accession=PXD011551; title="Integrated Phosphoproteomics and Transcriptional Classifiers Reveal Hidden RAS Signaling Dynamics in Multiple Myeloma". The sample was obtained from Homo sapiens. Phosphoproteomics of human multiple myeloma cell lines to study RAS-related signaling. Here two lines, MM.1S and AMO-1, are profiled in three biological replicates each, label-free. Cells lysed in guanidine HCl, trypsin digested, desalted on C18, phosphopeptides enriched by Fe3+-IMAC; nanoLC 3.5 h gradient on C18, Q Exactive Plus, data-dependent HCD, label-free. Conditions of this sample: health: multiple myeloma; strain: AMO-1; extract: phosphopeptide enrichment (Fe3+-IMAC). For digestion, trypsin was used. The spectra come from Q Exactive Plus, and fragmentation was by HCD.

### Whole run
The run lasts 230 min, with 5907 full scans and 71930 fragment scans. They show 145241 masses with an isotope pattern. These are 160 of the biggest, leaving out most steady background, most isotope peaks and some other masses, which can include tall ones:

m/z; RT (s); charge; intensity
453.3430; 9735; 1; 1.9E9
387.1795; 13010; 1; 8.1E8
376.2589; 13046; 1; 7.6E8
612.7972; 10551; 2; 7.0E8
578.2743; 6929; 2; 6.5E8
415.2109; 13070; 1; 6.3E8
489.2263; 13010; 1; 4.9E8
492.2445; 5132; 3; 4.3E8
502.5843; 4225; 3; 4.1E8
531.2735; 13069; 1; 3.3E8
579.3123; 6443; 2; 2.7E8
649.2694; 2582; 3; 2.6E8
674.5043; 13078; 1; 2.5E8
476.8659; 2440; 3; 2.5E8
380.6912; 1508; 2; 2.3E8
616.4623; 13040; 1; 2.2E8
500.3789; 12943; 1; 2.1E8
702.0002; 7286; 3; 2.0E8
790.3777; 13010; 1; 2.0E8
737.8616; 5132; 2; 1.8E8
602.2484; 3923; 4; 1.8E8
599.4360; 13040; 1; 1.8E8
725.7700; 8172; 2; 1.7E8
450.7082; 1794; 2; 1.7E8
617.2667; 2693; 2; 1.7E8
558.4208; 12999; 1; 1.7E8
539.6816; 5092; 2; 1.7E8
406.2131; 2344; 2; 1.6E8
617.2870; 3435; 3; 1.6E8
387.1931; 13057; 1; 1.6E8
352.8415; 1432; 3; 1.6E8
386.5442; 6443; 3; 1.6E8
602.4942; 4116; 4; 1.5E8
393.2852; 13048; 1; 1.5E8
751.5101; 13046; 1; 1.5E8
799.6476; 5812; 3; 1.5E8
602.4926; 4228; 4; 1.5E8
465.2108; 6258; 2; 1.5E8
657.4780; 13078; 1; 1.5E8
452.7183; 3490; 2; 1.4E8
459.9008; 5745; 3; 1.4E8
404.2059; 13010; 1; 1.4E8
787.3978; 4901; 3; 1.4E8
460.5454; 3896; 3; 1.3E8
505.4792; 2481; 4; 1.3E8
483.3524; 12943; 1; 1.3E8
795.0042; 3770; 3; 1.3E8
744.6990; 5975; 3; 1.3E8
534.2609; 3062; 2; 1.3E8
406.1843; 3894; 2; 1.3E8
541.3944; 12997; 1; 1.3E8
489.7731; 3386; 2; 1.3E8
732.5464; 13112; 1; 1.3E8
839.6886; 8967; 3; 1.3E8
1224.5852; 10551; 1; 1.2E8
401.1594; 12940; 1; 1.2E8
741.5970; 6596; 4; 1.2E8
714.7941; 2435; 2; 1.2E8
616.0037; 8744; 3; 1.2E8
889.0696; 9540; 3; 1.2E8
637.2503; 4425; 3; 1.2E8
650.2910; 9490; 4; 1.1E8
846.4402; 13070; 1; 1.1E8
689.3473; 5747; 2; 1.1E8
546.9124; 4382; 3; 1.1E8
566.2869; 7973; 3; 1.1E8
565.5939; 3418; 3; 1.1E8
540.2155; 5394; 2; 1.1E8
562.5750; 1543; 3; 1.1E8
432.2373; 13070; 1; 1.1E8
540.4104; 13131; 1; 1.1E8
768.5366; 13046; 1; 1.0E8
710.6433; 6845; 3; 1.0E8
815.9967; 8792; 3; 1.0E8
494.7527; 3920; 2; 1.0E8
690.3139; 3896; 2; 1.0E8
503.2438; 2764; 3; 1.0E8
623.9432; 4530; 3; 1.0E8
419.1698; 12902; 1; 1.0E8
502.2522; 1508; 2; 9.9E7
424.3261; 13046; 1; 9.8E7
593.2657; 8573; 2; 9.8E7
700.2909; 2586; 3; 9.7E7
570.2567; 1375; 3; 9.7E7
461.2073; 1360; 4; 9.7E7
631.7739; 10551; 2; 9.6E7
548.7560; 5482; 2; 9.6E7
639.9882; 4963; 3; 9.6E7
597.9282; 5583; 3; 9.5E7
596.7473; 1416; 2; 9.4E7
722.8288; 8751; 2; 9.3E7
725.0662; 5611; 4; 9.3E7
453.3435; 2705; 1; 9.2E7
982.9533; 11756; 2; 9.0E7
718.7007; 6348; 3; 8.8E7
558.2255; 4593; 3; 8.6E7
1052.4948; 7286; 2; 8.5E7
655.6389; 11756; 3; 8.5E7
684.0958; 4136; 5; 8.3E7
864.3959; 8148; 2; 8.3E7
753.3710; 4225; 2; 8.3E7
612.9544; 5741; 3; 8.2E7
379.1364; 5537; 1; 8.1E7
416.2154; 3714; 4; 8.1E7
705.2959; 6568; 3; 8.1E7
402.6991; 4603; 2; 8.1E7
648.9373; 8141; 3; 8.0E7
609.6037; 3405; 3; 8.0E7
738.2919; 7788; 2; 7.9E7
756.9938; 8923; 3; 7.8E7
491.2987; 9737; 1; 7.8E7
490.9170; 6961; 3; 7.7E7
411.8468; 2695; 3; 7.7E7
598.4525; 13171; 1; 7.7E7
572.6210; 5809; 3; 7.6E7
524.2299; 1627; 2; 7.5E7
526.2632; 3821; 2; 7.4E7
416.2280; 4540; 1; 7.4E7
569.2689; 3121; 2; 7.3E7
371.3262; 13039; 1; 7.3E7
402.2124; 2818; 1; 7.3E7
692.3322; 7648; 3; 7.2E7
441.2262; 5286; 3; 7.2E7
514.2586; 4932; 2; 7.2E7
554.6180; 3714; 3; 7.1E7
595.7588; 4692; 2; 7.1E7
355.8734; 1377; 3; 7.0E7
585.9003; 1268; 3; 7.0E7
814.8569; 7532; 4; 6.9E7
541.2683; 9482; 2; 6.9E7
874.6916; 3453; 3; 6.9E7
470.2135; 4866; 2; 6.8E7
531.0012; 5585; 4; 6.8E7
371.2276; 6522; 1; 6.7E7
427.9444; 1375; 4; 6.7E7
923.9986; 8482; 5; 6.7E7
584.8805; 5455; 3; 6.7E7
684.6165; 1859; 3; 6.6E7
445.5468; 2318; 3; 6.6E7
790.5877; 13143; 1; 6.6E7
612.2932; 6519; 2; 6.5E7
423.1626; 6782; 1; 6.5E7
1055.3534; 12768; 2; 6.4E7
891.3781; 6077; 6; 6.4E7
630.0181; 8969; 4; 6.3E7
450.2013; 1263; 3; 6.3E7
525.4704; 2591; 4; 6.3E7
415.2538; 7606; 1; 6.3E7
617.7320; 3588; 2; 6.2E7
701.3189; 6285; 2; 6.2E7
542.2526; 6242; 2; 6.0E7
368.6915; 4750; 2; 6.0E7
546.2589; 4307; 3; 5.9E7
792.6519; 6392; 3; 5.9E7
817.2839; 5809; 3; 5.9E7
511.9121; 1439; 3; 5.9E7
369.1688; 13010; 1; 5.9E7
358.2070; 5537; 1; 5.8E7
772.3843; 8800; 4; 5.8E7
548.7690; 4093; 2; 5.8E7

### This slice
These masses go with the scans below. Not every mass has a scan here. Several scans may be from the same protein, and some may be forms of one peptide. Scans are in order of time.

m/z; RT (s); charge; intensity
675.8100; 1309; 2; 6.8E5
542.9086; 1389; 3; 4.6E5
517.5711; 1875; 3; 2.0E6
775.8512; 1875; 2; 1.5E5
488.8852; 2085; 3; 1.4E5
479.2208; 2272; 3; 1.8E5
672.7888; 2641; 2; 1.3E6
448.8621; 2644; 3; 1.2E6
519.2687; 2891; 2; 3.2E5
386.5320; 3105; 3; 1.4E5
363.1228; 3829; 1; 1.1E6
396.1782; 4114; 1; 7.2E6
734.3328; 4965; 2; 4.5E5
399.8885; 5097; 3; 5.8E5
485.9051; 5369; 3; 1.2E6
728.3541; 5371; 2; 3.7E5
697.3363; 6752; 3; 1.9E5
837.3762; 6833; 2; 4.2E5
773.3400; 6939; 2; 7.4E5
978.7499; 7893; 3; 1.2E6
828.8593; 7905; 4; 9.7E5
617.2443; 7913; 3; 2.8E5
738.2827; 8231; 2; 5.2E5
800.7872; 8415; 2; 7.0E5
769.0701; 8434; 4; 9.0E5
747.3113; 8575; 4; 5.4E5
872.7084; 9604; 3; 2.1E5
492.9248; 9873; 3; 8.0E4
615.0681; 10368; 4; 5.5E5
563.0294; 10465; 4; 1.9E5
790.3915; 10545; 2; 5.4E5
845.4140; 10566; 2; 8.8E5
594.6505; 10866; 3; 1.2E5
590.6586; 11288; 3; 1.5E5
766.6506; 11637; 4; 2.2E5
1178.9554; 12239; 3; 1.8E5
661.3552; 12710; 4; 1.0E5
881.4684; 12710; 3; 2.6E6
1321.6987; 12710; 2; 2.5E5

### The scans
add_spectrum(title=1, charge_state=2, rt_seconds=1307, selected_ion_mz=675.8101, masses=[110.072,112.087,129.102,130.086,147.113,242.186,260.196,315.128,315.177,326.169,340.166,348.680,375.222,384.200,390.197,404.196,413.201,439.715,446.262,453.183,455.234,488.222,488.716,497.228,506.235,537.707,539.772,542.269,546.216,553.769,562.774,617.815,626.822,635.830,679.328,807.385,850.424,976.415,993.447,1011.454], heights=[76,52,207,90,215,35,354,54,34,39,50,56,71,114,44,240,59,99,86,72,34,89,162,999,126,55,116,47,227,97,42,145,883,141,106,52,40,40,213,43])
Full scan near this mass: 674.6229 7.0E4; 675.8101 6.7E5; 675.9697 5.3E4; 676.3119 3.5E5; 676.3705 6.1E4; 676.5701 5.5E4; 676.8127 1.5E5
Peak labels: 147.113 [y1 +K], 260.196 [y2 +I], 375.222 [y3 +D], 446.262 [y4 +A], 315.177 [b3 +RSA], 453.183 [b8++], 546.216 [b10++ +AD], 129.102 [y1-H2O], 130.086 [y1-NH3], 242.186 [y2-H2O], 384.200 [b4-H3PO4], 455.234 [b5-H3PO4], 542.269 [b6-H3PO4], 679.328 [b7-H3PO4], 340.166 [b7-H3PO4++], 807.385 [b8-H3PO4], 404.196 [b8-H3PO4++], 439.715 [b9-H3PO4++], 993.447 [b10-H3PO4], 497.228 [b10-H3PO4++], 537.707 [b10-NH3++], 553.769 [b11-H3PO4++], 626.822 [precursor-H3PO4++], 315.128 [internal QAD], 110.072 [imm(H)], 112.087 [imm(R-NH3)]
Proposed peptide: RSAS(ph)ASHQADIK 0.70; alternatively RSASAS(ph)HQADIK 0.15; alternatively RS(ph)ASASHQADIK 0.10

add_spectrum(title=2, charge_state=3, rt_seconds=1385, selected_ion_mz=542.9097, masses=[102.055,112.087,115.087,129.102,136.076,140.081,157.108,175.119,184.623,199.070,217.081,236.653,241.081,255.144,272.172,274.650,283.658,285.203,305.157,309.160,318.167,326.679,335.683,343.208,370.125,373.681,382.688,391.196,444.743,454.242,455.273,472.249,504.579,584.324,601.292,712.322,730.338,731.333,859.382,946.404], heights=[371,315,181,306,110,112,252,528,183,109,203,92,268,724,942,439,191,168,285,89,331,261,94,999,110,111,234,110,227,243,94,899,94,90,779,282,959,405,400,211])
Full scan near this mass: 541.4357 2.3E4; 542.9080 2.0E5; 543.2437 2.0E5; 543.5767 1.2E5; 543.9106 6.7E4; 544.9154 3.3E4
Peak labels: 175.119 [y1 +R], 272.172 [y2 +P], 343.208 [y3 +A], 472.249 [y4 +E], 601.292 [y5 +E], 730.338 [y6 +E], 859.382 [y7 +E], 946.404 [y8 +S], 285.203 [b2 +RK], 157.108 [y1-H2O], 255.144 [y2-NH3], 454.242 [y4-H2O], 712.322 [y6-H2O], 184.623 [b3-H3PO4++], 455.273 [b4-H3PO4], 335.683 [b6-H3PO4++], 199.070 [internal SE-H2O], 217.081 [internal SE], 102.055 [imm(E)], 112.087 [imm(R-NH3)]
Proposed peptide: RKT(ph)SQSEEEEAPR 0.70; alternatively RKTS(ph)QSEEEEAPR 0.25

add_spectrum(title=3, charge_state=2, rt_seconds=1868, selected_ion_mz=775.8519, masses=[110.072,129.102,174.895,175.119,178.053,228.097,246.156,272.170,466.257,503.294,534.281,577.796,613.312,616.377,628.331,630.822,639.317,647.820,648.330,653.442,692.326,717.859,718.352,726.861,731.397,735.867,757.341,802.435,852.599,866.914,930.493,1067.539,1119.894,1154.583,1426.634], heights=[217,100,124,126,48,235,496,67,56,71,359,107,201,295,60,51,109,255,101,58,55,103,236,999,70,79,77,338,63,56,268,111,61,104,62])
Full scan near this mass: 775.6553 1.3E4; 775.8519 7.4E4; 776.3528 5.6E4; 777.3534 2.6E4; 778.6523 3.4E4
Peak labels: 175.119 [y1 +R], 246.156 [y2 +A], 503.294 [y4 +KE], 616.377 [y5 +I], 731.397 [y6 +D], 802.435 [y7 +A], 930.493 [y8 +Q], 1067.539 [y9 +H], 534.281 [y9++], 1154.583 [y10 +S], 577.796 [y10++], 613.312 [y11++ +A], 647.820 [y12-H3PO4++], 228.097 [b3-H3PO4], 726.861 [precursor-H3PO4++], 110.072 [imm(H)]
Proposed peptide: SAS(ph)ASHQADIKEAR 0.95

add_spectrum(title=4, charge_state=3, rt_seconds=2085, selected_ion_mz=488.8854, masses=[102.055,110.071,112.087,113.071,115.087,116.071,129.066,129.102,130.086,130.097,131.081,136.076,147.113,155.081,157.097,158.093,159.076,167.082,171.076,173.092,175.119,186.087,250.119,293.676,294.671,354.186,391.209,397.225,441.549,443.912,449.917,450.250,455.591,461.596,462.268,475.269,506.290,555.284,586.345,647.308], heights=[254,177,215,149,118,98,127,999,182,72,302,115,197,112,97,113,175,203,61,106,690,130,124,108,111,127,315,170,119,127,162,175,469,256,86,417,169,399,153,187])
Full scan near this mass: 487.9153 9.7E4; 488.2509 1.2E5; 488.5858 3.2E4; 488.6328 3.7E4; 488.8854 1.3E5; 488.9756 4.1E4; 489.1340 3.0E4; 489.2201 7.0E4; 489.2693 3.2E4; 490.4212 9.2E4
Peak labels: 175.119 [y1 +R], 397.225 [y6++], 475.269 [y8++ +GV], 555.284 [y9++ +C(cam)], 158.093 [y1-NH3], 171.076 [b2-H3PO4], 102.055 [imm(E)], 110.071 [imm(H)], 112.087 [imm(R-NH3)]
Proposed peptide: TS(ph)SC(cam)GVVHRPER 0.55; alternatively T(ph)SSC(cam)GVVHRPER 0.20; alternatively TSS(ph)C(cam)GVVHRPER 0.15

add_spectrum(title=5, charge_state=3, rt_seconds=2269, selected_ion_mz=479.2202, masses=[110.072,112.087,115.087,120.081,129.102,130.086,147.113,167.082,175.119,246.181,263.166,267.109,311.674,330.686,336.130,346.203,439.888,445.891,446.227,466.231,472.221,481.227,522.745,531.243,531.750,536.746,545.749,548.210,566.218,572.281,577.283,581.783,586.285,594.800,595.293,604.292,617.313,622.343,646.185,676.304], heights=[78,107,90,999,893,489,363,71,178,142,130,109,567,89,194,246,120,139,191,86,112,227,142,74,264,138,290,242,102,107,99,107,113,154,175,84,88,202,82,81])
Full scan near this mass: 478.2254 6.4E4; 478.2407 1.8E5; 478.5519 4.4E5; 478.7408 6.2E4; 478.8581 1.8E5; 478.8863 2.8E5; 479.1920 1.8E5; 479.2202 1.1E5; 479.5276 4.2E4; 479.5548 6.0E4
Peak labels: -
Proposed peptide: not identified

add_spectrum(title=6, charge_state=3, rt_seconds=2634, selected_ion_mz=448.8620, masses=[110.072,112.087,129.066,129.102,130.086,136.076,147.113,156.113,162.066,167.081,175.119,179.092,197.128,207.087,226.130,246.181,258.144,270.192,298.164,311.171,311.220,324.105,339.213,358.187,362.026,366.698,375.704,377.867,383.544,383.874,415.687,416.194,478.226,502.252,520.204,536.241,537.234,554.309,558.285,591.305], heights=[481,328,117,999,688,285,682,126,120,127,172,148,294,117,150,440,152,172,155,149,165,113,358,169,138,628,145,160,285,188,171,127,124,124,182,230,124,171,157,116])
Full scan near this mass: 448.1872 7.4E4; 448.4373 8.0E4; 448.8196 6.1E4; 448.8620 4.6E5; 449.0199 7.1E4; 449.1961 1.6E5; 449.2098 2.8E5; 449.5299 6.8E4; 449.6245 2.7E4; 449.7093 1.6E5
Peak labels: 147.113 [y1 +K], 324.105 [b2 +RS(ph)], 129.102 [y1-H2O], 130.086 [y1-NH3], 258.144 [y2-H2O], 298.164 [y5-H3PO4++], 226.130 [b2-H3PO4], 339.213 [b3-H3PO4], 554.309 [b5-H3PO4], 110.072 [imm(H)], 112.087 [imm(R-NH3)]
Proposed peptide: RS(ph)LTNS(ph)HLEK 0.90

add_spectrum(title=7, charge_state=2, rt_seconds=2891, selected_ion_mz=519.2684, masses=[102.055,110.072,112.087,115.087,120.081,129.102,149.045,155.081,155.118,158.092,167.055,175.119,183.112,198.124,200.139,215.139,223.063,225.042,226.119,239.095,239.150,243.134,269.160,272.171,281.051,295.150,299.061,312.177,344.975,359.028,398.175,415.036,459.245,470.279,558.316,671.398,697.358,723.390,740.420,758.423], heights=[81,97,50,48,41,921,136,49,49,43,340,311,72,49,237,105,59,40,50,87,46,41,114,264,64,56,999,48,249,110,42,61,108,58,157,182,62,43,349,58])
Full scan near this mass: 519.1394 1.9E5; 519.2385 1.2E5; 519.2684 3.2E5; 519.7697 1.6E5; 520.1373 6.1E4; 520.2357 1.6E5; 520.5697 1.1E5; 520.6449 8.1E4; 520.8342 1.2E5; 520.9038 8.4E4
Peak labels: 175.119 [y1 +R], 312.177 [y2 +H], 459.245 [y3 +F], 558.316 [y4 +V], 671.398 [y5 +I], 200.139 [b2 +AK], 158.092 [y1-NH3], 295.150 [y2-NH3], 740.420 [y6-H3PO4], 183.112 [b2-NH3], 269.160 [b3-H3PO4], 470.279 [precursor-H3PO4++], 110.072 [imm(H)], 112.087 [imm(R-NH3)], 120.081 [imm(F)]
Proposed peptide: AKS(ph)IVFHR 0.99

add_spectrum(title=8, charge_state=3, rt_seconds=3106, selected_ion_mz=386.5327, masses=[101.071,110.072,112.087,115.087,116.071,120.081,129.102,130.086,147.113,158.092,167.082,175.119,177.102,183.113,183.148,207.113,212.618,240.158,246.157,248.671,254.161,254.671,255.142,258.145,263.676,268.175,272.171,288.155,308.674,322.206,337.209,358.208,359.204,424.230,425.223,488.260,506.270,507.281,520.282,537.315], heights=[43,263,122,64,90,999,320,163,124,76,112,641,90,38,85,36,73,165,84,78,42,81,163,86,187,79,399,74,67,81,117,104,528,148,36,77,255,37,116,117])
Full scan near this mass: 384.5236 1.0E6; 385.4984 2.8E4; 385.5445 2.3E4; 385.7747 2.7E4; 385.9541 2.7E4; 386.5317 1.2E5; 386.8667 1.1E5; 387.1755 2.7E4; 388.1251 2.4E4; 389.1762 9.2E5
Peak labels: 175.119 [y1 +R], 272.171 [y2 +P], 359.204 [y3 +S], 506.270 [y4 +F], 158.092 [y1-NH3], 254.161 [y2-H2O], 255.142 [y2-NH3], 488.260 [y4-H2O], 268.175 [b2-NH3], 112.087 [imm(R-NH3)], 120.081 [imm(F)]
Proposed peptide: KRSS(ph)LFSPR 0.65; alternatively KRS(ph)SLFSPR 0.35

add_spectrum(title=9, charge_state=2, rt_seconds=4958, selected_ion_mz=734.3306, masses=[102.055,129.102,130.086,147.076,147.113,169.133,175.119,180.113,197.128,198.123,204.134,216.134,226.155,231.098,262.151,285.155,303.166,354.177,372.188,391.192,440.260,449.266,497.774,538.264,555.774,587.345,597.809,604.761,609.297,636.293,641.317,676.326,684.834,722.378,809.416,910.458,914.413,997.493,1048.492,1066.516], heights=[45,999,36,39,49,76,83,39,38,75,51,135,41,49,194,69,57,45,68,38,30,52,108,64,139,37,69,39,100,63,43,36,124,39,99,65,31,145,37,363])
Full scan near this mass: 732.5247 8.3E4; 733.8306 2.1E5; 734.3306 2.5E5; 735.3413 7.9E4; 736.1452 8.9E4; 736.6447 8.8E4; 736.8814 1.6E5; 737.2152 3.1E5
Peak labels: 175.119 [y1 +R], 262.151 [y2 +S], 391.192 [y3 +E], 538.264 [y4 +F], 609.297 [y5 +A], 722.378 [y6 +L], 809.416 [y7 +S], 910.458 [y8 +T], 997.493 [y9 +S], 303.166 [b3 +SSK], 1066.516 [y10-H3PO4], 597.809 [y11-H3PO4++], 641.317 [y12-H3PO4++], 285.155 [b3-H2O], 372.188 [b4-H3PO4], 147.076 [a2], 684.834 [precursor-H3PO4++], 198.123 [internal SK-H2O], 216.134 [internal SK], 102.055 [imm(E)]
Proposed peptide: SSKS(ph)STSLAFESR selected as M+1 0.90

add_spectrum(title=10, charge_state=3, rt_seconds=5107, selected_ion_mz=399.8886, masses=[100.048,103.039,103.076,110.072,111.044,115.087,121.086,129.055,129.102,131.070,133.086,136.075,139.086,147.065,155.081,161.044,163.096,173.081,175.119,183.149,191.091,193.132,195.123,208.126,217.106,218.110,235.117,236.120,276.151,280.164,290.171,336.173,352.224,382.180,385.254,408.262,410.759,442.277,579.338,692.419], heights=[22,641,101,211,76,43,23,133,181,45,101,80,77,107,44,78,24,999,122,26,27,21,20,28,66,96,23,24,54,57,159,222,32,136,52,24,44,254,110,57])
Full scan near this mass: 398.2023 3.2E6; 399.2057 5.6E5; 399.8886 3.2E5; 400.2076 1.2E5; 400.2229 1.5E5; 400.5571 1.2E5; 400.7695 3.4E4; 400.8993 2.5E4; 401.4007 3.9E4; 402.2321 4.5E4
Peak labels: 175.119 [y1 +R], 385.254 [y3 +PI], 193.132 [y3++], 442.277 [y4 +G], 579.338 [y5 +H], 290.171 [y5++], 692.419 [y6 +I], 410.759 [y7++ +K], 280.164 [b3-H3PO4], 408.262 [b4-H3PO4], 110.072 [imm(H)]
Proposed peptide: S(ph)PLKIHGPIR 0.99

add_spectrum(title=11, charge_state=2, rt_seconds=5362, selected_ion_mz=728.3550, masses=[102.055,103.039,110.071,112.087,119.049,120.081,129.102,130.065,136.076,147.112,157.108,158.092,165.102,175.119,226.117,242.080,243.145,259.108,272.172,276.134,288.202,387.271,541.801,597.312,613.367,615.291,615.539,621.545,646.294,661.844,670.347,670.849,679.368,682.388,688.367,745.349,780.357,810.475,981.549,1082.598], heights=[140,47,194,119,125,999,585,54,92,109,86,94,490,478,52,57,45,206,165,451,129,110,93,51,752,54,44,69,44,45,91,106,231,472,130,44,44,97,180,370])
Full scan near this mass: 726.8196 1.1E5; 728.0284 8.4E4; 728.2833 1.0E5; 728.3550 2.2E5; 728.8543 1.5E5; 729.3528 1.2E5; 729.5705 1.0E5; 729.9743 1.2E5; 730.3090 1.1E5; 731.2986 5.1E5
Peak labels: 175.119 [y1 +R], 288.202 [y2 +L], 387.271 [y3 +V], 613.367 [y5 +PE], 780.357 [y6 +S(ph)], 276.134 [b2 +FQ], 157.108 [y1-H2O], 158.092 [y1-NH3], 682.388 [y6-H3PO4], 810.475 [y7-H3PO4], 981.549 [y9-H3PO4], 1082.598 [y10-H3PO4], 541.801 [y10-H3PO4++], 259.108 [b2-NH3], 679.368 [precursor-H3PO4++], 243.145 [internal NK], 102.055 [imm(E)], 112.087 [imm(R-NH3)], 120.081 [imm(F)]
Proposed peptide: FQTGNKS(ph)PEVLR 0.99

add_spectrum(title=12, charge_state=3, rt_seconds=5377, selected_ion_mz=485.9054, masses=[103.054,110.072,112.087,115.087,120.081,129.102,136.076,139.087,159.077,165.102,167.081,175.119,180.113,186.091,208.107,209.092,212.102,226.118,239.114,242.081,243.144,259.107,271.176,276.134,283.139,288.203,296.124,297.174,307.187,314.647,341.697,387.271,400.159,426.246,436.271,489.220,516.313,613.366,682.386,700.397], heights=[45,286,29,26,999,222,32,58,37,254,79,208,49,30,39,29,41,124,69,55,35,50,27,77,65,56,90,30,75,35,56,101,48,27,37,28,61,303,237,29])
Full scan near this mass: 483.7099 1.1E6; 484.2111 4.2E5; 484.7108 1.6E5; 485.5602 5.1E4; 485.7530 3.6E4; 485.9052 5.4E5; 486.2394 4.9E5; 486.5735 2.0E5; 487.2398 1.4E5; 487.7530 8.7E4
Same neutral mass as scan 11, in a different charge state and at about the same time. Recurring here: that scan's b2, y1, y2, y3 and y5.
Peak labels: 175.119 [y1 +R], 288.203 [y2 +L], 387.271 [y3 +V], 516.313 [y4 +E], 613.366 [y5 +P], 307.187 [y5++], 276.134 [b2 +FQ], 271.176 [y2-NH3], 682.386 [y6-H3PO4], 341.697 [y6-H3PO4++], 259.107 [b2-NH3], 159.077 [internal TG], 243.144 [internal NK], 112.087 [imm(R-NH3)], 120.081 [imm(F)]
Proposed peptide: FQTGNKS(ph)PEVLR 0.90; alternatively FQT(ph)GNKSPEVLR 0.10

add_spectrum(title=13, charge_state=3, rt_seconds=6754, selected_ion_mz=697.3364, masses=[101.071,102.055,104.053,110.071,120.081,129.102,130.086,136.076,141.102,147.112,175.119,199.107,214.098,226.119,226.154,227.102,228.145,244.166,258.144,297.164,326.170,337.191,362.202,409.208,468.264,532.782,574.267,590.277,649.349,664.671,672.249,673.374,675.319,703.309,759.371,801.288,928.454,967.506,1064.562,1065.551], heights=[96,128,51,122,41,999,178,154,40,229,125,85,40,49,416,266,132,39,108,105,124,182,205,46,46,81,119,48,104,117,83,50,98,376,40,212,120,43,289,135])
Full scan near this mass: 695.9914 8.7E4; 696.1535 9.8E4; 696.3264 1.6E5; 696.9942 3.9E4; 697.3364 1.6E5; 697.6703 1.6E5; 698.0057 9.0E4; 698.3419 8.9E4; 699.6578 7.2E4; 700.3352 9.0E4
Peak labels: 147.112 [y1 +K], 362.202 [y3 +SQ], 967.506 [y8], 1064.562 [y9 +P], 532.782 [y9++], 228.145 [b2 +RA], 672.249 [b5 +S(ph)YN], 801.288 [b6 +E], 129.102 [y1-H2O], 130.086 [y1-NH3], 258.144 [y2-NH3], 297.164 [b3-H3PO4], 574.267 [b5-H3PO4], 703.309 [b6-H3PO4], 928.454 [b8-H3PO4], 759.371 [b13-H3PO4++], 664.671 [precursor-H3PO4+++], 199.107 [internal EP-CO], 226.154 [internal PK], 227.102 [internal EP], 326.170 [internal PEV], 590.277 [internal PEVTY], 101.071 [imm(Q)], 102.055 [imm(E)], 136.076 [imm(Y)]
Proposed peptide: RAS(ph)YNEPKPEVTYISQK 0.99

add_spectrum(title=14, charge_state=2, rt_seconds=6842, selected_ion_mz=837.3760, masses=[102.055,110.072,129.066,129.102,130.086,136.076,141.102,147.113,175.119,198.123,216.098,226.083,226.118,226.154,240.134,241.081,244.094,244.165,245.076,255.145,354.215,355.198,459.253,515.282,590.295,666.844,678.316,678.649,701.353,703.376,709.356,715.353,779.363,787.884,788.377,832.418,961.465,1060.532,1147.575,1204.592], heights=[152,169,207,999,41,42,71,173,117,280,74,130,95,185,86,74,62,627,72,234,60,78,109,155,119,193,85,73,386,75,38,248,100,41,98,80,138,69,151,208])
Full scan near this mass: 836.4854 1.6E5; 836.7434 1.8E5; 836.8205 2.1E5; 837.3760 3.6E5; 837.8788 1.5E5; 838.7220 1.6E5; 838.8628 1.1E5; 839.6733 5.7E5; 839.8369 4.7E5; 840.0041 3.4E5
Peak labels: 147.113 [y1 +K], 244.165 [y2 +P], 459.253 [y4 +SQ], 590.295 [y5 +M], 703.376 [y6 +I], 832.418 [y7 +E], 961.465 [y8 +E], 1060.532 [y9 +V], 1147.575 [y10 +S], 1204.592 [y11 +G], 666.844 [y12++ +K], 129.102 [y1-H2O], 130.086 [y1-NH3], 226.154 [y2-H2O], 354.215 [y3-H2O], 355.198 [y3-NH3], 701.353 [y13-H3PO4++], 244.094 [b3-H3PO4], 788.377 [precursor-H3PO4++], 198.123 [internal QP-CO], 216.098 [internal SQ], 226.118 [internal QP], 102.055 [imm(E)]
Proposed peptide: SSS(ph)KGSVEEIMSQPK 0.75; alternatively S(ph)SSKGSVEEIMSQPK 0.15; alternatively SS(ph)SKGSVEEIMSQPK 0.05

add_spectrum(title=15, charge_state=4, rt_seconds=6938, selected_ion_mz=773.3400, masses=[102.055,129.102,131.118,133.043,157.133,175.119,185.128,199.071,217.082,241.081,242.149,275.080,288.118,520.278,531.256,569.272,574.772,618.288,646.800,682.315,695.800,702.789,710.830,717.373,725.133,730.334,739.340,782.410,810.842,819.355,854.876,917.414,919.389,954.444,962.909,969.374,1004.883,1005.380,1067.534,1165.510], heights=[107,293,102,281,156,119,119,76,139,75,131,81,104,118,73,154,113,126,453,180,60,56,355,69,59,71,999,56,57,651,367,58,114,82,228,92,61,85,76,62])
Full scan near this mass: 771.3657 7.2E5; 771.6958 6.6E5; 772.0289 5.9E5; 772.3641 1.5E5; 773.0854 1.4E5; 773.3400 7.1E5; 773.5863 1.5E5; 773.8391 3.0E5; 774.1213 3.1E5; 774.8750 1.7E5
Peak labels: 175.119 [y1 +R], 717.373 [y8], 531.256 [y12++], 574.772 [y13++ +S], 618.288 [y14++ +S], 646.800 [y15++ +G], 682.315 [y16++ +A], 710.830 [y17++ +G], 739.340 [y18++ +G], 819.355 [y19++ +C(cam)], 854.876 [y20++ +A], 919.389 [y21++ +E], 962.909 [y22++ +S], 242.149 [b2 +LQ], 1165.510 [b10], 730.334 [y18-H2O++], 810.842 [y19-NH3++], 782.410 [b7-H3PO4], 1067.534 [b10-H3PO4], 199.071 [internal SE-H2O], 217.082 [internal SE], 275.080 [internal C(cam)GG], 288.118 [internal SEA], 102.055 [imm(E)], 133.043 [imm(C(cam))]
Proposed peptide: LQDS(ph)RSLDGLSEAC(cam)GGAGSSGSAESGAGGGRR selected as M+1 0.45; alternatively LQDSRS(ph)LDGLSEAC(cam)GGAGSSGSAESGAGGGRR selected as M+1 0.45

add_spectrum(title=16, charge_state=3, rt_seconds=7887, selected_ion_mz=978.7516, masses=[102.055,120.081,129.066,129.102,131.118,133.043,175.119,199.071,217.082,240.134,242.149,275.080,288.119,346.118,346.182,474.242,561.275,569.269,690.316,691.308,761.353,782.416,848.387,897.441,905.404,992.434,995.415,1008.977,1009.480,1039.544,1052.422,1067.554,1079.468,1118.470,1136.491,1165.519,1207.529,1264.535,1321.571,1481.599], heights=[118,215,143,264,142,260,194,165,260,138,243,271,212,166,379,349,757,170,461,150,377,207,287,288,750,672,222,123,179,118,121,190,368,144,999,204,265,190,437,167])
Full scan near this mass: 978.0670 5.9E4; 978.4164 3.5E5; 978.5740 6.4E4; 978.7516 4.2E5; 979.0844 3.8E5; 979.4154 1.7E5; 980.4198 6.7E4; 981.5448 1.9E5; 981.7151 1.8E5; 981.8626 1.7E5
Peak labels: 175.119 [y1 +R], 346.182 [y4 +GGG], 474.242 [y6 +GA], 561.275 [y7 +S], 690.316 [y8 +E], 761.353 [y9 +A], 848.387 [y10 +S], 905.404 [y11 +G], 992.434 [y12 +S], 1079.468 [y13 +S], 1136.491 [y14 +G], 1207.529 [y15 +A], 1264.535 [y16 +G], 1321.571 [y17 +G], 1481.599 [y18 +C(cam)], 242.149 [b2 +LQ], 995.415 [b8], 1165.519 [b10 +GL], 691.308 [b12++ +SE], 1118.470 [y14-H2O], 782.416 [b7-H3PO4], 897.441 [b8-H3PO4], 1067.554 [b10-H3PO4], 129.066 [internal GA], 199.071 [internal SE-H2O], 217.082 [internal SE], 275.080 [internal C(cam)GG], 288.119 [internal SEA], 346.118 [internal AC(cam)GG], 102.055 [imm(E)], 133.043 [imm(C(cam))]
Proposed peptide: LQDS(ph)RSLDGLSEAC(cam)GGAGSSGSAESGAGGGR selected as M+1 0.60; alternatively LQDSRS(ph)LDGLSEAC(cam)GGAGSSGSAESGAGGGR selected as M+1 0.40

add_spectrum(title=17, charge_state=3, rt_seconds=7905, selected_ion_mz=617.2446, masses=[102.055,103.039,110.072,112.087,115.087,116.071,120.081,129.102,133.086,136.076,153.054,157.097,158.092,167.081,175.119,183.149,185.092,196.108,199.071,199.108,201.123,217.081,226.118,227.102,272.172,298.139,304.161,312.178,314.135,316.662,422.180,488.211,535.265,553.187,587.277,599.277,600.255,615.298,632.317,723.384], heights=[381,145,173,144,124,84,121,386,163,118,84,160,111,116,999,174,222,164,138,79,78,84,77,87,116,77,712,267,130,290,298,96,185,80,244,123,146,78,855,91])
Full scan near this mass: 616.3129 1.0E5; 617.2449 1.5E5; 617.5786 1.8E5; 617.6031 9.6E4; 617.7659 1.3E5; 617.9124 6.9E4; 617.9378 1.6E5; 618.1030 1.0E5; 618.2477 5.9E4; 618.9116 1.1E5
Peak labels: 175.119 [y1 +R], 422.180 [y3 +SC(cam)], 535.265 [y4 +L], 632.317 [y5 +P], 316.662 [y5++], 158.092 [y1-NH3], 298.139 [b3-H2O], 102.055 [imm(E)], 112.087 [imm(R-NH3)]
Proposed peptide: DSISSDSETS(ph)EPLSC(cam)R 0.20; alternatively DSISSDSET(ph)SEPLSC(cam)R 0.20; alternatively DS(ph)ISSDSETSEPLSC(cam)R 0.15; alternatively DSIS(ph)SDSETSEPLSC(cam)R 0.10; alternatively none of these 0.35

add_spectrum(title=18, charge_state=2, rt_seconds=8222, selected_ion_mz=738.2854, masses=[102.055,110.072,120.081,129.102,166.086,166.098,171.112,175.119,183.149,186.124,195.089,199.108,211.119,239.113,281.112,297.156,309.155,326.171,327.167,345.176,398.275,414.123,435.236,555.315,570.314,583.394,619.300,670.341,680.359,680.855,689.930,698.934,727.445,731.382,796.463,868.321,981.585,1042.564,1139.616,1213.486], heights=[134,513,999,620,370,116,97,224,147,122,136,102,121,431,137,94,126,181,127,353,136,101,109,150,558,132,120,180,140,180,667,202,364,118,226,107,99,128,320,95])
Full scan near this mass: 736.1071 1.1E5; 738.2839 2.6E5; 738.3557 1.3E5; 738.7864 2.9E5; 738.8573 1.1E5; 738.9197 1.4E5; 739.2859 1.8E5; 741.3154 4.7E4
Peak labels: 166.086 [y1 +F], 281.112 [y2 +D], 345.176 [b3 +KSE], 555.315 [b5 +PL], 670.341 [b6 +D], 199.108 [b2-NH3], 327.167 [b3-H2O], 326.171 [internal PLD], 102.055 [imm(E)], 120.081 [imm(F)]
Proposed peptide: KSEPLDES(ph)DNDF 0.90

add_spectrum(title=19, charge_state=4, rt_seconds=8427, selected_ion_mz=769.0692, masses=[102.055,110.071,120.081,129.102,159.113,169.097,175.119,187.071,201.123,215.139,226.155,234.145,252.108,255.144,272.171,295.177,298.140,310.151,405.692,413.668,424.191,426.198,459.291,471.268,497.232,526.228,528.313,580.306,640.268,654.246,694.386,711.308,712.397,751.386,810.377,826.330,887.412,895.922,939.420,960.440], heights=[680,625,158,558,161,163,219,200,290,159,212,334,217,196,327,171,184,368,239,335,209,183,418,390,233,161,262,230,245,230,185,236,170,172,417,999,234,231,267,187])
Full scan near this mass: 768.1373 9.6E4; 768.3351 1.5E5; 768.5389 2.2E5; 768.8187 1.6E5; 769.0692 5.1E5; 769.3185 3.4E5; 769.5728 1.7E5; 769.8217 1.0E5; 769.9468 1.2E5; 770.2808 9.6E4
Peak labels: 234.145 [y2 +SK], 459.291 [y4 +PK], 810.377 [y7 +PSS(ph)], 405.692 [y7++], 310.151 [b3 +TAH], 424.191 [b4 +N], 640.268 [b6 +SE], 711.308 [b7 +A], 826.330 [b8 +D], 413.668 [b8++], 939.420 [b9 +L], 129.102 [y1-H2O], 528.313 [y5-H3PO4], 712.397 [y7-H3PO4], 526.228 [b10-NH3++], 187.071 [internal AD], 226.155 [internal PK], 252.108 [internal HN], 102.055 [imm(E)], 110.071 [imm(H)], 120.081 [imm(F)]
Proposed peptide: TAHNSEADLEES(ph)FNEHELEPSS(ph)PKSK selected as M+1 0.85; alternatively none of these 0.15

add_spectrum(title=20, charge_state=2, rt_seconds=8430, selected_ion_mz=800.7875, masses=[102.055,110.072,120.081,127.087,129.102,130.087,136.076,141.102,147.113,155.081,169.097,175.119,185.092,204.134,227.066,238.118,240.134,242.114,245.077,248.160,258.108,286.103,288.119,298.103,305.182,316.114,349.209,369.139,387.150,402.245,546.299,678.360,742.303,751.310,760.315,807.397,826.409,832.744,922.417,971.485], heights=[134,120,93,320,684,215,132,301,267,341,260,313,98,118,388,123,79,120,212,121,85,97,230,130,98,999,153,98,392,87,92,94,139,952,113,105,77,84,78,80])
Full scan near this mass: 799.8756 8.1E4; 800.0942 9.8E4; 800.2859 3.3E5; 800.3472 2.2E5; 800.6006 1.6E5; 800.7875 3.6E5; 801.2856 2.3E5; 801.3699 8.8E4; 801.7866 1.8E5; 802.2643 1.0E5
Peak labels: -
Proposed peptide: unidentified

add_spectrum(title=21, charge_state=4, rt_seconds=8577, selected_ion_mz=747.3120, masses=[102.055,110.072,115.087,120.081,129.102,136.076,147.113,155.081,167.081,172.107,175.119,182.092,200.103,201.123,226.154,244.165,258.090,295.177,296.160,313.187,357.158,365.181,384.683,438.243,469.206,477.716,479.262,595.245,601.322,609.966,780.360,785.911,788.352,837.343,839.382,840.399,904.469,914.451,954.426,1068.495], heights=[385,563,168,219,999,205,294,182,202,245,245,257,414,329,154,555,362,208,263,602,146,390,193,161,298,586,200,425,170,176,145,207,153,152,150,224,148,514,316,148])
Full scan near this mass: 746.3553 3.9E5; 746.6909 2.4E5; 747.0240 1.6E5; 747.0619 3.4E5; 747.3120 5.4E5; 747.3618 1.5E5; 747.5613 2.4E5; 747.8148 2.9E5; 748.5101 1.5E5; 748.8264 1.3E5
Peak labels: 147.113 [y1 +K], 244.165 [y2 +P], 595.245 [y5 +PSS(ph)], 438.243 [b4], 384.683 [b7++ +NSE], 954.426 [b9 +AD], 477.716 [b9++], 129.102 [y1-H2O], 226.154 [y2-H2O], 313.187 [y3-H3PO4], 469.206 [b9-NH3++], 102.055 [imm(E)], 110.072 [imm(H)], 120.081 [imm(F)]
Proposed peptide: KTAHNSEADLEES(ph)FNEHELEPSS(ph)PK selected as M+1 0.85; alternatively none of these 0.15

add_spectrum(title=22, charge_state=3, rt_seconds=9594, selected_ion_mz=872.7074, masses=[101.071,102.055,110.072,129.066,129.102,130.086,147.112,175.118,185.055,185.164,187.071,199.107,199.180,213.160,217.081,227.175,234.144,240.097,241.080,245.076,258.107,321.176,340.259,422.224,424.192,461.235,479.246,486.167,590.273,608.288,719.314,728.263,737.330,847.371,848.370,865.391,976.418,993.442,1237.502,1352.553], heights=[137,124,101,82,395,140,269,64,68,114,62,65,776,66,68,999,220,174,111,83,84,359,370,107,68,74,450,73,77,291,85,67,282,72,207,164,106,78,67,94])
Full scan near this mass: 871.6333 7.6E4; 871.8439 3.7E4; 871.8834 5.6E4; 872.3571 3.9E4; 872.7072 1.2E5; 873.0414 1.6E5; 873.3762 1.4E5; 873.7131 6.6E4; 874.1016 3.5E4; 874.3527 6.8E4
Peak labels: 147.112 [y1 +K], 234.144 [y2 +S], 321.176 [y3 +S], 422.224 [y4 +T], 479.246 [y5 +G], 608.288 [y6 +E], 737.330 [y7 +E], 865.391 [y8 +Q], 993.442 [y9 +Q], 1352.553 [y12 +DDE], 227.175 [b2 +IL], 340.259 [b3 +L], 129.102 [y1-H2O], 130.086 [y1-NH3], 461.235 [y5-H2O], 590.273 [y6-H2O], 719.314 [y7-H2O], 847.371 [y8-H2O], 424.192 [y8-H2O++], 976.418 [y9-NH3], 199.180 [a2], 185.164 [internal LV-CO], 187.071 [internal AD], 213.160 [internal LV], 217.081 [internal DE-CO], 240.097 [internal EQ-H2O], 245.076 [internal DE], 258.107 [internal EQ], 101.071 [imm(Q)], 102.055 [imm(E)]
Proposed peptide: ILLVDS(ph)PGM(ox)GNADDEQQEEGTSSK 0.98

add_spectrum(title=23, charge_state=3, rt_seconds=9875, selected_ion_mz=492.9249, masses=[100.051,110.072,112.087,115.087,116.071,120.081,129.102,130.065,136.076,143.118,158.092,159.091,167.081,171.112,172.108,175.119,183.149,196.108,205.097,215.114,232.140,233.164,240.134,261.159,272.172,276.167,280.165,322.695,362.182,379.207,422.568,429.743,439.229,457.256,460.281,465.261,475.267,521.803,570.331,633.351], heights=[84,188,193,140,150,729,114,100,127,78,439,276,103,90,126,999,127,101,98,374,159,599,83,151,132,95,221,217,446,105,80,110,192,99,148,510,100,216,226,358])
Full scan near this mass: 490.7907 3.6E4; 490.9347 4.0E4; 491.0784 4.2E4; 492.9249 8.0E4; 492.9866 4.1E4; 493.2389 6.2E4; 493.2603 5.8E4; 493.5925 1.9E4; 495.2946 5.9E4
Peak labels: 175.119 [y1 +R], 322.695 [y5++], 429.743 [y7++ +VD], 465.261 [y8++ +A], 521.803 [y9++ +L], 570.331 [y10++ +P], 171.112 [b2 +LG], 158.092 [y1-NH3], 633.351 [y12-H3PO4++], 240.134 [b3-H3PO4], 143.118 [a2], 112.087 [imm(R-NH3)]
Proposed peptide: LGS(ph)PLAVDEALRR 0.99

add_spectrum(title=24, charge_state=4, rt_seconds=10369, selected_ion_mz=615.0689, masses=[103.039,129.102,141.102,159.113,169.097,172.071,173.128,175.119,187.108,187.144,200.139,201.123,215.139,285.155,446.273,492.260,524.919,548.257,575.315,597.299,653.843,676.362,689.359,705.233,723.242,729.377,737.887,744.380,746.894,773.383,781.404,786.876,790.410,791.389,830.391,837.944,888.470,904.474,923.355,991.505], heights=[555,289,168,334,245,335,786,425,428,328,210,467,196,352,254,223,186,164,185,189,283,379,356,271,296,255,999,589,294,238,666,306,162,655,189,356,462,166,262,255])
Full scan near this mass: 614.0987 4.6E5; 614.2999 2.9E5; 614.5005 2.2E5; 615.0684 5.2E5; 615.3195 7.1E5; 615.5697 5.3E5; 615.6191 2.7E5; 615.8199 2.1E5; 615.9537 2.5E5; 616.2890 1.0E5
Peak labels: 175.119 [y1 +R], 548.257 [y4 +QMN], 744.380 [y6 +PV], 786.876 [y13++], 524.919 [y13+++], 830.391 [y14++ +S], 187.108 [b2 +VS], 597.299 [y10-H3PO4++], 653.843 [y11-H3PO4++], 689.359 [y12-H3PO4++], 737.887 [y13-H3PO4++], 781.404 [y14-H3PO4++], 837.944 [y15-H3PO4++], 888.470 [y16-H3PO4++], 169.097 [b2-H2O], 159.113 [a2], 172.071 [internal GN], 173.128 [internal SI-CO], 187.144 [internal IT-CO], 201.123 [internal SI], 215.139 [internal IT], 285.155 [internal IGN]
Proposed peptide: VSIGNITLSPAISRHS(ph)PVQMNR 0.80; alternatively VSIGNITLSPAIS(ph)RHSPVQMNR 0.15

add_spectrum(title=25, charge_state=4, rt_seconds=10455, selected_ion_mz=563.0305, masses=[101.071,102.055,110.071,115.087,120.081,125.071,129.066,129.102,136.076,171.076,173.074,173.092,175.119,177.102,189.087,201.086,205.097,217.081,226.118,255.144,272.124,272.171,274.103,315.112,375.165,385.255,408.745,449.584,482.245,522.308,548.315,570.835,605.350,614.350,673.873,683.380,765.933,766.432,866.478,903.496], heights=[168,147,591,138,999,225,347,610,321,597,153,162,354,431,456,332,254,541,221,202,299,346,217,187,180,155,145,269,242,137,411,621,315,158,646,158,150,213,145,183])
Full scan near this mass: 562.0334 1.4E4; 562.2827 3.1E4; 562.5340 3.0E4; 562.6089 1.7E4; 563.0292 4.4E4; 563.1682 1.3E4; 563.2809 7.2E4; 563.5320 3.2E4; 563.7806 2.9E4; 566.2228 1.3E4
Peak labels: -
Proposed peptide: none found

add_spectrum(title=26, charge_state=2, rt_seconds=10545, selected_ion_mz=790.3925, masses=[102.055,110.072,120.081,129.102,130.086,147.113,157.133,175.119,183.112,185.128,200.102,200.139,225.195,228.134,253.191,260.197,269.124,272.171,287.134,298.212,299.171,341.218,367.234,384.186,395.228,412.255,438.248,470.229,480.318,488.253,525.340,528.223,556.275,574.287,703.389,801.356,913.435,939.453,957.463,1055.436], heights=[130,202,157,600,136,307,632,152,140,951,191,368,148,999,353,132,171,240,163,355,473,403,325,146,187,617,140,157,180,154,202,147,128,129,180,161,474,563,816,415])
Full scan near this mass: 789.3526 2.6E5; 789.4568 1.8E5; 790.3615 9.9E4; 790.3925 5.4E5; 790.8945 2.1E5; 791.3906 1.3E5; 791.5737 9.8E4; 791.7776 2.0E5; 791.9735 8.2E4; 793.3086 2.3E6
Peak labels: 147.113 [y1 +K], 1055.436 [y10], 528.223 [y10++], 185.128 [b2 +AL], 298.212 [b3 +L], 412.255 [b4 +N], 525.340 [b5 +L], 129.102 [y1-H2O], 130.086 [y1-NH3], 200.139 [y2-H2O], 574.287 [y6-H3PO4], 957.463 [y10-H3PO4], 395.228 [b4-NH3], 157.133 [a2], 269.124 [internal GTQ-H2O], 287.134 [internal GTQ], 341.218 [internal LLN], 384.186 [internal PGTQ], 102.055 [imm(E)]
Proposed peptide: ALLNLPGTQTS(ph)GEAK 0.55; alternatively ALLNLPGTQT(ph)SGEAK 0.30

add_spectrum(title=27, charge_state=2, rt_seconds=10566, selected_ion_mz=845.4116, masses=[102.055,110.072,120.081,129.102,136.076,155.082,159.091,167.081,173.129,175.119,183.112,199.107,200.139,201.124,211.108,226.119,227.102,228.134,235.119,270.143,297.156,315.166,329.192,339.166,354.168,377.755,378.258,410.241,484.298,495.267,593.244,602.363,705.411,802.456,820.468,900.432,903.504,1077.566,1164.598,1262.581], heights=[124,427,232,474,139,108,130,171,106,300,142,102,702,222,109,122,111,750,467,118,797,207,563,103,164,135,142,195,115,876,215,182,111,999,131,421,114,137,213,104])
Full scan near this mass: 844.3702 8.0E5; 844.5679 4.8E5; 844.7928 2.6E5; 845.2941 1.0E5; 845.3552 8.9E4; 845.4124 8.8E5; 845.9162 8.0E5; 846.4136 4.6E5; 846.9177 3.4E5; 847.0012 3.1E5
Peak labels: 175.119 [y1 +R], 329.192 [y3 +PG], 593.244 [y5 +PS(ph)], 900.432 [y8 +PPL], 1262.581 [y12], 228.134 [b2 +NL], 315.166 [b3 +S], 495.267 [y5-H3PO4], 802.456 [y8-H3PO4], 903.504 [y9-H3PO4], 1077.566 [y11-H3PO4], 1164.598 [y12-H3PO4], 211.108 [b2-NH3], 297.156 [b3-H2O], 410.241 [b4-H2O], 200.139 [a2], 155.082 [internal PG], 173.129 [internal LS-CO], 183.112 [internal LS-H2O], 199.107 [internal TP], 201.124 [internal LS]
Proposed peptide: NLSLSSSTPPLPS(ph)PGR 0.99

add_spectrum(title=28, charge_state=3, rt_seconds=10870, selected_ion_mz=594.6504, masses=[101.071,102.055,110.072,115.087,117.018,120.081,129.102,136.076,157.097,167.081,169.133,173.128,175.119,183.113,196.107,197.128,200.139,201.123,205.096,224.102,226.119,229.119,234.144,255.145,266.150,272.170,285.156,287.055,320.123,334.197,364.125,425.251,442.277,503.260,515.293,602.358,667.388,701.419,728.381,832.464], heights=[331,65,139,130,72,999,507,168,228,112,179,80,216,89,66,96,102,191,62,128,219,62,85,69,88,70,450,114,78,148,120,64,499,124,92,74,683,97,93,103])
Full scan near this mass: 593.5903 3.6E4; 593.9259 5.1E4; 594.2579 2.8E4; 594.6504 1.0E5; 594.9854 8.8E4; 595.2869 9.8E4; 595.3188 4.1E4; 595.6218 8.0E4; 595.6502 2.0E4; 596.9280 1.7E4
Peak labels: 175.119 [y1 +R], 442.277 [y4 +PVA], 667.388 [y6 +PQ], 334.197 [y6++], 157.097 [b2 +GV], 285.156 [b3 +Q], 425.251 [y4-NH3], 129.102 [a2], 364.125 [internal PVS(ph)], 101.071 [imm(Q)]
Proposed peptide: GVQVPVS(ph)PGTIPQPVAR 0.80; alternatively GVQVPVSPGT(ph)IPQPVAR 0.10

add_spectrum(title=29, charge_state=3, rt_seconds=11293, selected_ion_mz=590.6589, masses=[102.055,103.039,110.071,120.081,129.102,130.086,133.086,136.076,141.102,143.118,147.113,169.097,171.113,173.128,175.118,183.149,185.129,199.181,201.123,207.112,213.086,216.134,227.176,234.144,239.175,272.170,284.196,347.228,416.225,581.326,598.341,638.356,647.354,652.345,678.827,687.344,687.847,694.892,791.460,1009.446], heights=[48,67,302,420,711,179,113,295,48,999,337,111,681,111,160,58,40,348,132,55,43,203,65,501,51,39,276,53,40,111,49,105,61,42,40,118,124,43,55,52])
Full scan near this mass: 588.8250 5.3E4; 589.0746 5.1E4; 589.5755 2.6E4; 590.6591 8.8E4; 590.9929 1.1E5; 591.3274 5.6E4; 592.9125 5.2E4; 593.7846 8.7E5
Peak labels: 147.113 [y1 +K], 234.144 [y2 +S], 347.228 [y3 +L], 581.326 [y5 +SF], 791.460 [y7 +PI], 687.344 [y12++], 171.113 [b2 +AV], 284.196 [b3 +L], 129.102 [y1-H2O], 130.086 [y1-NH3], 216.134 [y2-H2O], 638.356 [y12-H3PO4++], 678.827 [y12-NH3++], 694.892 [y13-H3PO4++], 143.118 [a2], 173.128 [internal IS-CO], 185.129 [internal IA], 199.181 [internal LI-CO], 201.123 [internal IS], 227.176 [internal LI], 416.225 [internal ASTR], 120.081 [imm(F)], 687.847 [y12++ 13C]
Proposed peptide: AVLIASTRS(ph)PISFLSK 0.70; alternatively AVLIAS(ph)TRSPISFLSK 0.20; alternatively AVLIAST(ph)RSPISFLSK 0.05

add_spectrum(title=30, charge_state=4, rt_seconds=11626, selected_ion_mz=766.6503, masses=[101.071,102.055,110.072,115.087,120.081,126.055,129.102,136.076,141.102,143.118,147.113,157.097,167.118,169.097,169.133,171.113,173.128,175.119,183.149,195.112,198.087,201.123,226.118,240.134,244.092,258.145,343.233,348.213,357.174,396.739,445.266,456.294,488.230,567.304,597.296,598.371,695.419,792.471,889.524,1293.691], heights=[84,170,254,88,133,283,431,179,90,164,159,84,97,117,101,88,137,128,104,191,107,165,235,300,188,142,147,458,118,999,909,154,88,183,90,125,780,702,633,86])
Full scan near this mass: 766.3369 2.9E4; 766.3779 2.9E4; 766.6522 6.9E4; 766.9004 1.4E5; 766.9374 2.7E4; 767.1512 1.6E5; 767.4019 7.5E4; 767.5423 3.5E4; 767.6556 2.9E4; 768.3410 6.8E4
Peak labels: 175.119 [y1 +R], 456.294 [y4 +PLA], 598.371 [y6 +AA], 695.419 [y7 +P], 348.213 [y7++], 792.471 [y8 +P], 396.739 [y8++], 889.524 [y9 +P], 445.266 [y9++], 201.123 [b2 +LS], 258.145 [b3 +G], 240.134 [b3-H2O], 1293.691 [b12-H3PO4], 173.128 [a2], 141.102 [internal PA-CO], 143.118 [internal GI-CO], 167.118 [internal PP-CO], 169.097 [internal PA], 171.113 [internal GI], 195.112 [internal PP], 244.092 [internal NE], 357.174 [internal INE], 102.055 [imm(E)], 120.081 [imm(F)]
Proposed peptide: LSGINEIPRPFS(ph)PPVTSNTSPPPAAPLAR 0.65; alternatively LSGINEIPRPFSPPVTSNTS(ph)PPPAAPLAR 0.15; alternatively LSGINEIPRPFSPPVTS(ph)NTSPPPAAPLAR 0.05; alternatively none of these 0.15

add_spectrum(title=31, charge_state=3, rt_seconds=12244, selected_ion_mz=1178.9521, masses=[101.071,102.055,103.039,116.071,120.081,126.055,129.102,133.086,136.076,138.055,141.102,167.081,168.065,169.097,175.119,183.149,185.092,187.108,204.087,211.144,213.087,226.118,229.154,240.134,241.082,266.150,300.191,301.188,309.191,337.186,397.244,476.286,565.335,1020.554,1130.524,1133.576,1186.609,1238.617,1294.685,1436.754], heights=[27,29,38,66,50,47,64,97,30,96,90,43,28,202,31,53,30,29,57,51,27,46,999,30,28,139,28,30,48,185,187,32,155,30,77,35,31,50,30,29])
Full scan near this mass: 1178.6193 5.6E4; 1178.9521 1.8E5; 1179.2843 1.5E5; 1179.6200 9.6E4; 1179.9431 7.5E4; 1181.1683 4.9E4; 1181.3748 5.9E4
Peak labels: 229.154 [y2 +PL], 300.191 [y3 +A], 397.244 [y4 +P], 565.335 [y6 +PA], 1020.554 [b8], 1238.617 [b22++], 211.144 [y2-H2O], 1294.685 [b24-H3PO4++], 141.102 [internal PA-CO], 167.081 [internal PS-H2O], 169.097 [internal PA], 185.092 [internal PS], 187.108 [internal SV], 240.134 [internal APA], 266.150 [internal PAP], 337.186 [internal PAPA], 101.071 [imm(Q)], 102.055 [imm(E)]
Proposed peptide: LEQLDHRKPSPAQAAET(ph)PALELPLPSVPAPAPL selected as M+1 0.35; alternatively LEQLDHRKPS(ph)PAQAAETPALELPLPSVPAPAPL selected as M+1 0.20; alternatively none of these 0.45

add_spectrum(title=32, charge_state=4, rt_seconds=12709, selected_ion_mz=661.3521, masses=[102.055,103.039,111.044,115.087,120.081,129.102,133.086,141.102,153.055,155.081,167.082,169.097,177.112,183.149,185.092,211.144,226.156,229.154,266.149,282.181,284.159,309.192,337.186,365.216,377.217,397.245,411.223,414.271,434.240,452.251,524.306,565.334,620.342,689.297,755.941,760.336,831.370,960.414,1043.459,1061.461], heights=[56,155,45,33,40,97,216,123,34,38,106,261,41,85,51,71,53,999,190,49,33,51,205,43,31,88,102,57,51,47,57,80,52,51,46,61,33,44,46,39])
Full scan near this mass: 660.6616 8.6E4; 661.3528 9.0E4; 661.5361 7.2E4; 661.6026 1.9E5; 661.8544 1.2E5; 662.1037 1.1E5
Peak labels: 229.154 [y2 +PL], 397.245 [y4 +PA], 565.334 [y6 +PA], 226.156 [b2 +KP], 689.297 [b6], 760.336 [b7 +A], 831.370 [b8 +A], 960.414 [b9 +E], 1061.461 [b10 +T], 211.144 [y2-H2O], 282.181 [y3-H2O], 1043.459 [b10-H2O], 266.149 [internal PAP], 284.159 [internal PSV], 337.186 [internal PAPA], 365.216 [internal VPAP], 411.223 [internal PALE], 434.240 [internal PAPAP], 452.251 [internal PSVPA], 524.306 [internal PALEL], 102.055 [imm(E)]
Proposed peptide: KPS(ph)PAQAAETPALELPLPSVPAPAPL 0.90

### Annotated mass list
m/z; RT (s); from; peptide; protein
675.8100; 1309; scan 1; RSAS(ph)ASHQADIK (site uncertain); LBR
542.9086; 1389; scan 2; RKT(ph)SQSEEEEAPR (site uncertain); MICAL3
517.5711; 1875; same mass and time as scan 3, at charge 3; SAS(ph)ASHQADIKEAR; LBR
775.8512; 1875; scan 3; SAS(ph)ASHQADIKEAR; LBR
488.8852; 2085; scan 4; TS(ph)SC(cam)GVVHRPER (site uncertain); BORCS6
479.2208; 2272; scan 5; no label; -
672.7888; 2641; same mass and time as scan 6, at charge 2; RS(ph)LTNS(ph)HLEK; SLC38A1
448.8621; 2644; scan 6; RS(ph)LTNS(ph)HLEK; SLC38A1
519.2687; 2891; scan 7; AKS(ph)IVFHR; RAN
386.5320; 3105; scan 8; KRSS(ph)LFSPR (site uncertain); MICAL3
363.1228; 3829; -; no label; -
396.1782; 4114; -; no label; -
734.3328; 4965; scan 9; SSKS(ph)STSLAFESR selected as M+1; SPECC1
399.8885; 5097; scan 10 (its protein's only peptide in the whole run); S(ph)PLKIHGPIR; USP37 (rests on one peptide)
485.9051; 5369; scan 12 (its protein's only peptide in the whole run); FQTGNKS(ph)PEVLR (site uncertain); CLCC1 (rests on one peptide)
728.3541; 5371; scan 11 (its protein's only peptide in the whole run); FQTGNKS(ph)PEVLR; CLCC1 (rests on one peptide)
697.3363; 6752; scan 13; RAS(ph)YNEPKPEVTYISQK; TEX2
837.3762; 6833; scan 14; SSS(ph)KGSVEEIMSQPK (site uncertain); TEX2
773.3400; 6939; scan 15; LQDS(ph)RSLDGLSEAC(cam)GGAGSSGSAESGAGGGRR selected as M+1 (site uncertain); BORCS6
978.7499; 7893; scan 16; LQDS(ph)RSLDGLSEAC(cam)GGAGSSGSAESGAGGGR selected as M+1 (site uncertain); BORCS6
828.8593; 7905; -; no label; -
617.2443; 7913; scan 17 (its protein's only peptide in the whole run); DSISSDSETS(ph)EPLSC(cam)R (only a guess); KDM4A, if the peptide is right (rests on one peptide)
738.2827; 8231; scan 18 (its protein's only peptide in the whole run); KSEPLDES(ph)DNDF; CLUAP1 (rests on one peptide)
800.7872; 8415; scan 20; no label; -
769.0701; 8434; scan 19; TAHNSEADLEES(ph)FNEHELEPSS(ph)PKSK selected as M+1; PHF6
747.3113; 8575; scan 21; KTAHNSEADLEES(ph)FNEHELEPSS(ph)PK selected as M+1; PHF6
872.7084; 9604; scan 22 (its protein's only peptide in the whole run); ILLVDS(ph)PGM(ox)GNADDEQQEEGTSSK; GTF3C4 (rests on one peptide)
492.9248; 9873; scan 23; LGS(ph)PLAVDEALRR; MICAL3
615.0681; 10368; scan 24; VSIGNITLSPAISRHS(ph)PVQMNR (site uncertain); FCHO2
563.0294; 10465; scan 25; no label; -
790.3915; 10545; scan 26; ALLNLPGTQTS(ph)GEAK (site uncertain); TOE1
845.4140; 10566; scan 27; NLSLSSSTPPLPS(ph)PGR; WIPF1
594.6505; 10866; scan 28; GVQVPVS(ph)PGTIPQPVAR (site uncertain); JADE1
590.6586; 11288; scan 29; AVLIASTRS(ph)PISFLSK (site uncertain); MICAL3
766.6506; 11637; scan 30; LSGINEIPRPFS(ph)PPVTSNTSPPPAAPLAR (site uncertain); FCHO2
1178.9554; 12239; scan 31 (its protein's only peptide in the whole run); LEQLDHRKPSPAQAAET(ph)PALELPLPSVPAPAPL selected as M+1 (only a guess); NELFB, if the peptide is right (rests on one peptide)
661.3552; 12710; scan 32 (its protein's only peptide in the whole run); KPS(ph)PAQAAETPALELPLPSVPAPAPL; NELFB (rests on one peptide)
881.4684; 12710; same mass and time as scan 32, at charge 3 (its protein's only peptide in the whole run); KPS(ph)PAQAAETPALELPLPSVPAPAPL; NELFB (rests on one peptide)
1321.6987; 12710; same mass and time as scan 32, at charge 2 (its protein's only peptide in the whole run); KPS(ph)PAQAAETPALELPLPSVPAPAPL; NELFB (rests on one peptide)

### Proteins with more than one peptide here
- Scans 1 and 3: 2 peptides of Delta(14)-sterol reductase LBR (LBR, Q14739). These scans cover residues 96-110 of its 615 residues.
- Scans 2, 8, 23 and 29: 4 peptides of [F-actin]-monooxygenase MICAL3 (MICAL3, Q7RTP6). These scans cover residues 641-656, 682-694, 1308-1320 and 1698-1706 of its 2002 residues.
- Scans 4, 15 and 16: 3 peptides of BLOC-1-related complex subunit 6 (BORCS6, Q96GS4). These scans cover residues 64-75 and 163-194 of its 357 residues.
- Scans 13 and 14: 2 peptides of Testis-expressed protein 2 (TEX2, Q8IWB9). These scans cover residues 591-607 and 746-760 of its 1127 residues.
- Scans 19 and 21: 2 peptides of PHD finger protein 6 (PHF6, Q8IWS0). These scans cover residues 133-159 of its 365 residues.
- Scans 24 and 30: 2 peptides of F-BAR domain only protein 2 (FCHO2, Q0JRZ9). These scans cover residues 379-400 and 477-505 of its 810 residues.